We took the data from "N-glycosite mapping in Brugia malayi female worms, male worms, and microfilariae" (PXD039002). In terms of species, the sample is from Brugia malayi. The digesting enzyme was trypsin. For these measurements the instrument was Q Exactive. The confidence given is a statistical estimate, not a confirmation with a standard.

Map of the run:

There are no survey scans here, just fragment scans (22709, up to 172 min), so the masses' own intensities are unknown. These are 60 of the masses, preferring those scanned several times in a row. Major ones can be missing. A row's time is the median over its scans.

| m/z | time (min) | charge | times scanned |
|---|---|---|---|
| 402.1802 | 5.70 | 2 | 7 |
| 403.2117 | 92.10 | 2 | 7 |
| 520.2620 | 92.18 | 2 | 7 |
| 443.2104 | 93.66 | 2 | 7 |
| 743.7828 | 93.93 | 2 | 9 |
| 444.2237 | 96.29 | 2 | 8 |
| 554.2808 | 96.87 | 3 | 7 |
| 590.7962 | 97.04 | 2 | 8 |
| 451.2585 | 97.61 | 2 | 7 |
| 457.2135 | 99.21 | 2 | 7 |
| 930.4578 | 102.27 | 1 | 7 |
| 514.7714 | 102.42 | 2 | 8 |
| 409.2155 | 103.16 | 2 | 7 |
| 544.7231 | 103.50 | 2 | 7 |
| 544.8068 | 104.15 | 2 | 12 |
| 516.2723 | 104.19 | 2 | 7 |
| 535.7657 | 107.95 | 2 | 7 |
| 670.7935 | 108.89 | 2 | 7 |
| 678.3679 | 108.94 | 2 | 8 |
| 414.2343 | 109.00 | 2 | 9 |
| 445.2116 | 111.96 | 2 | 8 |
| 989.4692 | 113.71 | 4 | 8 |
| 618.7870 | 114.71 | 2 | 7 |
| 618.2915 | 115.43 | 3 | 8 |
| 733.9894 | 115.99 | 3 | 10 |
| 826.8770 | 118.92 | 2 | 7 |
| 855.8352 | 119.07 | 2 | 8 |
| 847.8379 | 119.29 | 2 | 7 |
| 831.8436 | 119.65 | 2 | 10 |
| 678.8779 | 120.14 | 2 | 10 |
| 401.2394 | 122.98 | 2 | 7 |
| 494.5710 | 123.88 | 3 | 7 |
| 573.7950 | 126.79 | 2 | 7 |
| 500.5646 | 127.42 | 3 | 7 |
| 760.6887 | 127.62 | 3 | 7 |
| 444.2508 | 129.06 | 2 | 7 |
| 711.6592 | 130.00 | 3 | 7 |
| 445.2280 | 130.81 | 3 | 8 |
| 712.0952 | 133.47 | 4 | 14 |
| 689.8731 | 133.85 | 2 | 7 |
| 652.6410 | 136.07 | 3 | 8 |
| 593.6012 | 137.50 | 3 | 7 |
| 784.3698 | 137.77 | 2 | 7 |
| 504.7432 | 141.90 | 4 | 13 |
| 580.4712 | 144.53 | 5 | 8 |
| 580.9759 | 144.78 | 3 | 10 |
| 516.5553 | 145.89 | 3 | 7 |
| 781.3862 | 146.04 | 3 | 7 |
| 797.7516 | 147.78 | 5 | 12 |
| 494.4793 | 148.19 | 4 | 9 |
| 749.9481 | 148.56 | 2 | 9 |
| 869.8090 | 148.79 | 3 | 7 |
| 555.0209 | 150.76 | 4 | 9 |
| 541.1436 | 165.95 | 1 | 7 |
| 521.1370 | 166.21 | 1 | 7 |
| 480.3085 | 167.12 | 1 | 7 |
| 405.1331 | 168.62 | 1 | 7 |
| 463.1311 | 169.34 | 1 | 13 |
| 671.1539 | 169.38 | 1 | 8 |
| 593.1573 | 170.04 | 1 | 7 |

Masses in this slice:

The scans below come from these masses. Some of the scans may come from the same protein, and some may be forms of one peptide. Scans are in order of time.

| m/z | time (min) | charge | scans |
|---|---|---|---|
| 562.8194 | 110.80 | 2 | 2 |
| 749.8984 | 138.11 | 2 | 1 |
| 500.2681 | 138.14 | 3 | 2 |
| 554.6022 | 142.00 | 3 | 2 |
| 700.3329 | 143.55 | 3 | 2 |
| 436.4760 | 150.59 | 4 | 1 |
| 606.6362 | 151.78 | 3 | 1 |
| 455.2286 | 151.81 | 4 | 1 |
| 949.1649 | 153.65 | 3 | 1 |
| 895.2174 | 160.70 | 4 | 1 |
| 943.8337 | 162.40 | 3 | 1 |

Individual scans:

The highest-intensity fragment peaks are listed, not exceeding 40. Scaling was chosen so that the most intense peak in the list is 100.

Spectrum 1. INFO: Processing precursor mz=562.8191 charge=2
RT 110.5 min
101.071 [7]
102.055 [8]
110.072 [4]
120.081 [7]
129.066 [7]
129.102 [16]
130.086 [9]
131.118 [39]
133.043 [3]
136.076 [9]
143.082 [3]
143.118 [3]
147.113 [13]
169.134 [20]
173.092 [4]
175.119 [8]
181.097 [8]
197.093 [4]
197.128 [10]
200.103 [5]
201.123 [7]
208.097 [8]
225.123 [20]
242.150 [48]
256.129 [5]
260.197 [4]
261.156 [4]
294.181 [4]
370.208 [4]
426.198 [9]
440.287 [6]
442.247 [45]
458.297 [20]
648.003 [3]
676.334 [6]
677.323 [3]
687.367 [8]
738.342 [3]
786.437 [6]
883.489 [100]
Assigned peaks: y1 at 147.113 | y2 at 260.197 | y4 at 458.297 | y6 at 687.367 | y7 at 786.437 | y8 at 883.489 | y8++ at 442.247 | b2 at 242.150 | y1-H2O at 129.102 | y1-NH3 at 130.086 | y4-H2O at 440.287 | b2-NH3 at 225.123 | PV-CO internal at 169.134 | PV internal at 197.128 | PVND internal at 426.198 | immonium Q at 101.071
Leading candidate: LQPVNDPTLK (99%)
Protein: Prion-like-, putative (Bma-ketn-1, A0A4E9FQM8)

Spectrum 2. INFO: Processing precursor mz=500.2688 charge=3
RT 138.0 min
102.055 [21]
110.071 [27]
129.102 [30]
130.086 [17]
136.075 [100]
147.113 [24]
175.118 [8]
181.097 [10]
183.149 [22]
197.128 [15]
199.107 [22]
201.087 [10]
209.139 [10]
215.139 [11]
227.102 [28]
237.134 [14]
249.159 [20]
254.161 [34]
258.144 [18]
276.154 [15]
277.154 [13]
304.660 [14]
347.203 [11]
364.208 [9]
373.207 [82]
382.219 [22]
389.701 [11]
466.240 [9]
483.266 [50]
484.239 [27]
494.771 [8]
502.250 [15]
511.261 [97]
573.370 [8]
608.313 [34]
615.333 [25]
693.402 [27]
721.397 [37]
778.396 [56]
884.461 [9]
Assigned peaks: y1 at 147.113 | y2 at 276.154 | y3 at 373.207 | y4 at 502.250 | y5 at 615.333 | y6 at 778.396 | y6++ at 389.701 | y8++ at 494.771 | b2 at 254.161 | b3 at 382.219 | b4 at 511.261 | b5 at 608.313 | b5++ at 304.660 | b6 at 721.397 | b7 at 884.461 | y1-H2O at 129.102 | y1-NH3 at 130.086 | y2-H2O at 258.144 | y4-H2O at 484.239 | b2-NH3 at 237.134 | b3-H2O at 364.208 | a4 at 483.266 | a6 at 693.402 | EP-CO internal at 199.107 | EP internal at 227.102 | IY-CO internal at 249.159 | IY internal at 277.154 | immonium E at 102.055 | immonium Y at 136.075
Leading candidate: RPQEPIYLEPEK (99%)
Protein: Prion-like-, putative (Bma-ketn-1, A0A4E9FQM8)

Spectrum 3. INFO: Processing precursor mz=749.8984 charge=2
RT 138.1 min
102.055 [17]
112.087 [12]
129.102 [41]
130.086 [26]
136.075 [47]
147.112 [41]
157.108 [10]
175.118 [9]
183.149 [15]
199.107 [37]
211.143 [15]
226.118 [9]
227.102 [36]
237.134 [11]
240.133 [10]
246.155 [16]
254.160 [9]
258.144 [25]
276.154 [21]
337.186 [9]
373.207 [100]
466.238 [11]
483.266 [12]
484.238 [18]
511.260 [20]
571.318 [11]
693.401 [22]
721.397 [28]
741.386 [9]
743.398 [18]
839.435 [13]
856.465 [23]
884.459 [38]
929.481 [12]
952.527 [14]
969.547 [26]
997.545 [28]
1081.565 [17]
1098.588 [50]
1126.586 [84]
Same neutral mass as scan 2, in a different charge state and at about the same time. Shared peaks include scan 2's b2, b4, b6, b7, y1, y2 and y3.
Assigned peaks: y1 at 147.112 | y2 at 276.154 | y3 at 373.207 | b2 at 254.160 | b4 at 511.260 | b6 at 721.397 | b7 at 884.459 | b8 at 997.545 | b9 at 1126.586 | y1-H2O at 129.102 | y1-NH3 at 130.086 | y2-H2O at 258.144 | y4-H2O at 484.238 | b2-NH3 at 237.134 | a4 at 483.266 | a6 at 693.401 | a7 at 856.465 | a8 at 969.547 | a9 at 1098.588 | precursor-NH3++ at 741.386 | PI-CO internal at 183.149 | EP-CO internal at 199.107 | PI internal at 211.143 | PQ internal at 226.118 | EP internal at 227.102 | immonium E at 102.055 | immonium R-NH3 at 112.087 | immonium Y at 136.075
Leading candidate: RPQEPIYLEPEK (99%)
Protein: Prion-like-, putative (Bma-ketn-1, A0A4E9FQM8)

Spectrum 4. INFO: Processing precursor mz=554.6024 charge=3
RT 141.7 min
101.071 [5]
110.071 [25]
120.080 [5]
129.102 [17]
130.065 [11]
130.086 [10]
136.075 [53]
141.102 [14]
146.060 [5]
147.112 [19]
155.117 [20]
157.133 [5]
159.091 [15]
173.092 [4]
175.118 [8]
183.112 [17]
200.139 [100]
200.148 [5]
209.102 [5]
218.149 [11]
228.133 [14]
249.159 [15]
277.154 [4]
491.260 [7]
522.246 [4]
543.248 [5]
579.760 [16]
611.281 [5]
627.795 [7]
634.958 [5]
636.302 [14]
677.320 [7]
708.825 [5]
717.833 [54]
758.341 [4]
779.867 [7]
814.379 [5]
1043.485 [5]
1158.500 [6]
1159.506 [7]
Assigned peaks: y1 at 147.112 | y2 at 218.149 | y4 at 491.260 | y6 at 677.320 | y7 at 814.379 | y9 at 1043.485 | y9++ at 522.246 | y10++ at 579.760 | y11++ at 636.302 | y12++ at 717.833 | b2 at 228.133 | b13++ at 758.341 | y1-H2O at 129.102 | y1-NH3 at 130.086 | y11-NH3++ at 627.795 | y12-H2O++ at 708.825 | a2 at 200.139 | HA internal at 209.102 | IY-CO internal at 249.159 | IY internal at 277.154 | immonium Q at 101.071 | immonium H at 110.071 | immonium Y at 136.075 | immonium W at 159.091
Leading candidate: NIYLDTQHADSWAK (99%)
Protein: Prion-like-, putative (Bma-ketn-1, A0A4E9FQM8)

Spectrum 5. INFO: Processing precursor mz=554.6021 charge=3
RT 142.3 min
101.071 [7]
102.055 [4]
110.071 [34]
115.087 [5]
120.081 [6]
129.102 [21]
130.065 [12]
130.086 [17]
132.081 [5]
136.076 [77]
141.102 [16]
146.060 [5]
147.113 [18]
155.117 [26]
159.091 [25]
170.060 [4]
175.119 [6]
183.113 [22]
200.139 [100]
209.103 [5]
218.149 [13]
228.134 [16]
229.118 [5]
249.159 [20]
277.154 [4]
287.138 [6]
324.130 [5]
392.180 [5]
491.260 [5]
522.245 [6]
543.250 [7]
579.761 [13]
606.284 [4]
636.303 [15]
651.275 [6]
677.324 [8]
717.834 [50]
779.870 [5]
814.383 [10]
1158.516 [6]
The same precursor as scan 4. Shared peaks include scan 4's y2, y4, y6, y7, y9++, y10++, y11++ and y12++.
Assigned peaks: y1 at 147.113 | y2 at 218.149 | y4 at 491.260 | y5 at 606.284 | y6 at 677.324 | y7 at 814.383 | y9++ at 522.245 | y10 at 1158.516 | y10++ at 579.761 | y11++ at 636.303 | y12++ at 717.834 | b2 at 228.134 | y1-H2O at 129.102 | y1-NH3 at 130.086 | a2 at 200.139 | HA internal at 209.103 | LD internal at 229.118 | IY-CO internal at 249.159 | IY internal at 277.154 | HAD internal at 324.130 | YLD internal at 392.180 | immonium Q at 101.071 | immonium H at 110.071 | immonium Y at 136.076 | immonium W at 159.091
Leading candidate: NIYLDTQHADSWAK (99%)
Protein: Prion-like-, putative (Bma-ketn-1, A0A4E9FQM8)

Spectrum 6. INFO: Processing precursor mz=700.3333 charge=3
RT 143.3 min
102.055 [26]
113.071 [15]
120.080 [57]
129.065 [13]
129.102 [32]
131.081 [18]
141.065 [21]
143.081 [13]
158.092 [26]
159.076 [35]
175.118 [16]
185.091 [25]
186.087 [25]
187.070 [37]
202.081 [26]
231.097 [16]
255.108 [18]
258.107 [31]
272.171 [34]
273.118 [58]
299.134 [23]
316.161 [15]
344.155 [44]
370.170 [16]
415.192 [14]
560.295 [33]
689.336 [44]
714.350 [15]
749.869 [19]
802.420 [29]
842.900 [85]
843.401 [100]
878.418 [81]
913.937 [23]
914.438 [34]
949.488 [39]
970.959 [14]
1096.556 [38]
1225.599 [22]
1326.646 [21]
Assigned peaks: y1 at 175.118 | y2 at 272.171 | y4 at 560.295 | y5 at 689.336 | y6 at 802.420 | y7 at 949.488 | y8 at 1096.556 | y9 at 1225.599 | y10 at 1326.646 | y11++ at 714.350 | y12++ at 749.869 | y14++ at 842.900 | y15++ at 878.418 | y16++ at 913.937 | y17++ at 970.959 | b2 at 159.076 | b3 at 273.118 | b4 at 344.155 | b5 at 415.192 | y1-NH3 at 158.092 | b2-H2O at 141.065 | b3-H2O at 255.108 | a2 at 131.081 | a4 at 316.161 | AG internal at 129.065 | AA internal at 143.081 | NA internal at 186.087 | GE internal at 187.070 | SN internal at 202.081 | TE internal at 231.097 | AGE internal at 258.107 | immonium E at 102.055 | immonium F at 120.080 | y14++ 13C at 843.401 | y16++ 13C at 914.438
Leading candidate: ASNAAGEATTEFFIEC[Carbamidomethyl]KPR (99%)
Protein: Prion-like-, putative (Bma-ketn-1, A0A4E9FQM8)

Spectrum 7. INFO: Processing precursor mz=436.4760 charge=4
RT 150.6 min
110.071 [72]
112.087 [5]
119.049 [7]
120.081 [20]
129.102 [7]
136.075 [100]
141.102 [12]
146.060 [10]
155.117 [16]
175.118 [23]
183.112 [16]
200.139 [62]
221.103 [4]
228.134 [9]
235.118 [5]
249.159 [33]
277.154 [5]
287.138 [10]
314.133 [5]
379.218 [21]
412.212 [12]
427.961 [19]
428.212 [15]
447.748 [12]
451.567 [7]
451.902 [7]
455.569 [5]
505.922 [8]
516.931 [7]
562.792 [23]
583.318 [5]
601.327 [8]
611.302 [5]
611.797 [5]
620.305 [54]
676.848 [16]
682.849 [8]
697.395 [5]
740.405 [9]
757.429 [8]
Assigned peaks: y1 at 175.118 | y6 at 757.429 | y6++ at 379.218 | y7++ at 447.748 | y9++ at 562.792 | y10++ at 620.305 | y11++ at 676.848 | y11+++ at 451.567 | y12+++ at 505.922 | b2 at 228.134 | y6-NH3 at 740.405 | y10-H2O++ at 611.302 | y10-NH3++ at 611.797 | a2 at 200.139 | HP internal at 235.118 | IY-CO internal at 249.159 | IY internal at 277.154 | PES internal at 314.133 | PESLR internal at 583.318 | immonium H at 110.071 | immonium R-NH3 at 112.087 | immonium Y at 136.075 | y11+++ 13C at 451.902
Leading candidate: NIYLDTEHPESLRR (99%)
Protein: Prion-like-, putative (Bma-ketn-1, A0A4E9FQM8)

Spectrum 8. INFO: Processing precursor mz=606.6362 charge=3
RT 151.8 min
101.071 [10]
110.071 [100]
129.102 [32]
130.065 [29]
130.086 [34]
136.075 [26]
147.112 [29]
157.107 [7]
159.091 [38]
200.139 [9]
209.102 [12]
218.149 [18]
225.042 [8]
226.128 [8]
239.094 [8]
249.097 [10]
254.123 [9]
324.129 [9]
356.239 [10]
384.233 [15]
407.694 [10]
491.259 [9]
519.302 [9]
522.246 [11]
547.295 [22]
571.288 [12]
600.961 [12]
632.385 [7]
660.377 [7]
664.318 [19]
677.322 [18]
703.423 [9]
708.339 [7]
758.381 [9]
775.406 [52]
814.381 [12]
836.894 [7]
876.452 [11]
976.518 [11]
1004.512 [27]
Against scan 4, this peptide measures about 156.10 Da heavier. The peaks in common include scan 4's y1, y2, y4, y6, y7 and y9++. Shifted by that mass: that scan's b2 to 384.233 (b3 here).
Assigned peaks: y1 at 147.112 | y2 at 218.149 | y4 at 491.259 | y6 at 677.322 | y7 at 814.381 | y7++ at 407.694 | y9++ at 522.246 | b3 at 384.233 | b4 at 547.295 | b5 at 660.377 | b6 at 775.406 | b7 at 876.452 | b8 at 1004.512 | b9++ at 571.288 | b11++ at 664.318 | y1-H2O at 129.102 | y1-NH3 at 130.086 | y2-H2O at 200.139 | b2-NH3 at 254.123 | b6-NH3 at 758.381 | a3 at 356.239 | a4 at 519.302 | a5 at 632.385 | a8 at 976.518 | precursor-NH3+++ at 600.961 | HA internal at 209.102 | HAD internal at 324.129 | immonium Q at 101.071 | immonium H at 110.071 | immonium Y at 136.075 | immonium W at 159.091
Leading candidate: RNIYLDTQHADSWAK (99%)
Protein: Prion-like-, putative (Bma-ketn-1, A0A4E9FQM8)

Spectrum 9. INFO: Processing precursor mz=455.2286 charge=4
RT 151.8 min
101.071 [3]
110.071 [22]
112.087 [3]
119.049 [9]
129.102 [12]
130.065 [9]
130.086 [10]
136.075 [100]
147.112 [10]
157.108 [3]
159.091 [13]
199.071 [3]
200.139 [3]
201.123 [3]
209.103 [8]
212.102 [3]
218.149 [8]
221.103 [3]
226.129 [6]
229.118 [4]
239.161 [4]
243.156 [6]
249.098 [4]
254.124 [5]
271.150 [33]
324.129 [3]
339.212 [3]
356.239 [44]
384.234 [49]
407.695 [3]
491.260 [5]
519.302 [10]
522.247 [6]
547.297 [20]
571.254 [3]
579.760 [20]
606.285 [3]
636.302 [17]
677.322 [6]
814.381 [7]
The same neutral mass as scan 8, in a different charge state and at about the same time. Recurring here: that scan's b4, y1, y2, y4, y6, y7, y7++ and y9++.
Assigned peaks: y1 at 147.112 | y2 at 218.149 | y4 at 491.260 | y5 at 606.285 | y6 at 677.322 | y7 at 814.381 | y7++ at 407.695 | y9++ at 522.247 | y10++ at 579.760 | y11++ at 636.302 | b2 at 271.150 | b3 at 384.234 | b4 at 547.297 | y1-H2O at 129.102 | y1-NH3 at 130.086 | y2-H2O at 200.139 | y2-NH3 at 201.123 | b2-NH3 at 254.124 | a2 at 243.156 | a3 at 356.239 | a4 at 519.302 | HA internal at 209.103 | LD internal at 229.118 | HAD internal at 324.129 | immonium Q at 101.071 | immonium H at 110.071 | immonium R-NH3 at 112.087 | immonium Y at 136.075 | immonium W at 159.091
Leading candidate: RNIYLDTQHADSWAK (99%)
Protein: Prion-like-, putative (Bma-ketn-1, A0A4E9FQM8)

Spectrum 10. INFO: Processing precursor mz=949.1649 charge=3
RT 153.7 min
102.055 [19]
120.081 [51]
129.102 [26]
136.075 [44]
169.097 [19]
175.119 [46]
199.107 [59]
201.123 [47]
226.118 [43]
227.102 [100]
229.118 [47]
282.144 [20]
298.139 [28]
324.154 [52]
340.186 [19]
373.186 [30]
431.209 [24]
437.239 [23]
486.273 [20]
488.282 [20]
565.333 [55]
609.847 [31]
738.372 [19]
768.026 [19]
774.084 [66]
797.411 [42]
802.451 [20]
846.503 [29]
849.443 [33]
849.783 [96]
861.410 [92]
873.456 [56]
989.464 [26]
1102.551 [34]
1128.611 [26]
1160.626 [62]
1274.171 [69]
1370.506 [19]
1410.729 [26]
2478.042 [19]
Assigned peaks: y1 at 175.119 | y4 at 488.282 | y7 at 861.410 | y7++ at 431.209 | y8 at 989.464 | y9 at 1102.551 | y20++ at 1160.626 | y22+++ at 849.443 | b2 at 229.118 | y7-CH4SO at 797.411 | y12-CH4SO at 1410.729 | b3-H2O at 282.144 | a1 at 102.055 | a2 at 201.123 | APE internal at 298.139 | PEP internal at 324.154 | PEL internal at 340.186 | PQF internal at 373.186 | PPEL internal at 437.239 | PQFI internal at 486.273 | PPELK internal at 565.333 | immonium F at 120.081 | y22+++ 13C at 849.783
Leading candidate: EVAPEPPELKPLAPQFIQPM[Oxidation]EAIER (90%)
Protein: Prion-like-, putative (Bma-ketn-1, A0A4E9FQM8)

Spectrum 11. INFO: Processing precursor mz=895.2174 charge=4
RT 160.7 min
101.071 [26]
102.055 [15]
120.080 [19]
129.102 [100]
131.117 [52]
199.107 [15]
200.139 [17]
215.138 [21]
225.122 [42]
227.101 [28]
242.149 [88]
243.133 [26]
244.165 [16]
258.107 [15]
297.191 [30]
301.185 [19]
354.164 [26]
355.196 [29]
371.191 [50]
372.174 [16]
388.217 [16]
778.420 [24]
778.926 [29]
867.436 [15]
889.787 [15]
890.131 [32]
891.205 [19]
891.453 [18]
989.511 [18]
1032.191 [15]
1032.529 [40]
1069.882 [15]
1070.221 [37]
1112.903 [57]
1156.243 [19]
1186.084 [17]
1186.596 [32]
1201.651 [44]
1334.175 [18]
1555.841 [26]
Assigned peaks: y2 at 244.165 | y3 at 301.185 | y4 at 388.217 | y11 at 1201.651 | y14 at 1555.841 | y14++ at 778.420 | y21++ at 1186.084 | y24++ at 1334.175 | y24+++ at 889.787 | y28+++ at 1032.191 | y29+++ at 1069.882 | y30+++ at 1112.903 | b2 at 242.149 | b3 at 371.191 | y1-H2O at 129.102 | b2-NH3 at 225.122 | b3-NH3 at 354.164 | PE-CO internal at 199.107 | AK internal at 200.139 | EI-CO internal at 215.138 | PE internal at 227.101 | EI internal at 243.133 | QE internal at 258.107 | PAK internal at 297.191 | PEK internal at 355.196 | EIE internal at 372.174 | immonium Q at 101.071 | immonium E at 102.055 | immonium F at 120.080 | y14++ 13C at 778.926 | y28+++ 13C at 1032.529 | y29+++ 13C at 1070.221 | y21++ 13C at 1186.596
Leading candidate: IQEIEAVQPAKPSEEELMPEKPSFIQQLSGPK (90%)
Protein: Prion-like-, putative (Bma-ketn-1, A0A4E9FQM8)

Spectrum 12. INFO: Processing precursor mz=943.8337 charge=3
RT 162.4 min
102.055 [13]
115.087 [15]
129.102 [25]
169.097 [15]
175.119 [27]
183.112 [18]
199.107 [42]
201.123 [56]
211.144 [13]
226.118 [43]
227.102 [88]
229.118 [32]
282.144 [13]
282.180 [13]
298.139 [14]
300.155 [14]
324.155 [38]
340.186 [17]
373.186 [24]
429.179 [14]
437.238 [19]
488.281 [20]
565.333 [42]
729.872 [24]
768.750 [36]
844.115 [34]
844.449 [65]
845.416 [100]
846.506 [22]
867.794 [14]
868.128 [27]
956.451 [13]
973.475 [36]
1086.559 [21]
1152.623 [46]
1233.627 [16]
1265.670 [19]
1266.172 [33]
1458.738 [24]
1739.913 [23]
Against scan 10, this peptide measures about 15.99 Da lighter. Shared peaks include scan 10's b2, y1 and y4. Shifted by that mass, divided by the ion's charge: scan 10's y7 to 845.416, y8 to 973.475, y9 to 1086.559, y20++ to 1152.623, y22+++ to 844.115.
Assigned peaks: y1 at 175.119 | y4 at 488.281 | y7 at 845.416 | y8 at 973.475 | y9 at 1086.559 | y10 at 1233.627 | y12 at 1458.738 | y12++ at 729.872 | y15 at 1739.913 | y20++ at 1152.623 | y22++ at 1265.670 | y22+++ at 844.115 | y23+++ at 867.794 | b2 at 229.118 | b3 at 300.155 | y8-NH3 at 956.451 | b3-H2O at 282.144 | a1 at 102.055 | a2 at 201.123 | AP internal at 169.097 | PE-CO internal at 199.107 | PL internal at 211.144 | PQ internal at 226.118 | PE internal at 227.102 | PLA internal at 282.180 | APE internal at 298.139 | PEP internal at 324.155 | PEL internal at 340.186 | PQF internal at 373.186 | PMEA internal at 429.179 | PPEL internal at 437.238 | PPELK internal at 565.333 | y22+++ 13C at 844.449 | y23+++ 13C at 868.128 | y22++ 13C at 1266.172
Leading candidate: EVAPEPPELKPLAPQFIQPMEAIER (90%)
Protein: Prion-like-, putative (Bma-ketn-1, A0A4E9FQM8)

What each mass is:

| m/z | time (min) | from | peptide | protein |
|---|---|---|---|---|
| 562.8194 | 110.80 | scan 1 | LQPVNDPTLK | Bma-ketn-1 |
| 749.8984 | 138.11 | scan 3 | RPQEPIYLEPEK | Bma-ketn-1 |
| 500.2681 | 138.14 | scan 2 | RPQEPIYLEPEK | Bma-ketn-1 |
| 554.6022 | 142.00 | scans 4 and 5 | NIYLDTQHADSWAK | Bma-ketn-1 |
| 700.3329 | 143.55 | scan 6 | ASNAAGEATTEFFIEC[Carbamidomethyl]KPR | Bma-ketn-1 |
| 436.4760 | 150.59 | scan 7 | NIYLDTEHPESLRR | Bma-ketn-1 |
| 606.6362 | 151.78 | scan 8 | RNIYLDTQHADSWAK | Bma-ketn-1 |
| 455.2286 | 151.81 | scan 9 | RNIYLDTQHADSWAK | Bma-ketn-1 |
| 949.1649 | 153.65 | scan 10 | EVAPEPPELKPLAPQFIQPM[Oxidation]EAIER | Bma-ketn-1 |
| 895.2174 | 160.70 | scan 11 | IQEIEAVQPAKPSEEELMPEKPSFIQQLSGPK | Bma-ketn-1 |
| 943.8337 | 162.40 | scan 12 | EVAPEPPELKPLAPQFIQPMEAIER | Bma-ketn-1 |

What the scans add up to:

- Scans 1, 2, 3, 4, 5, 6, 7, 8, 9, 10, 11 and 12: 8 peptides of Prion-like-, putative (Bma-ketn-1, A0A4E9FQM8). These scans cover residues 1899-1944, 2012-2045, 2091-2100, 2185-2196 and 2319-2343 of its 4897 residues.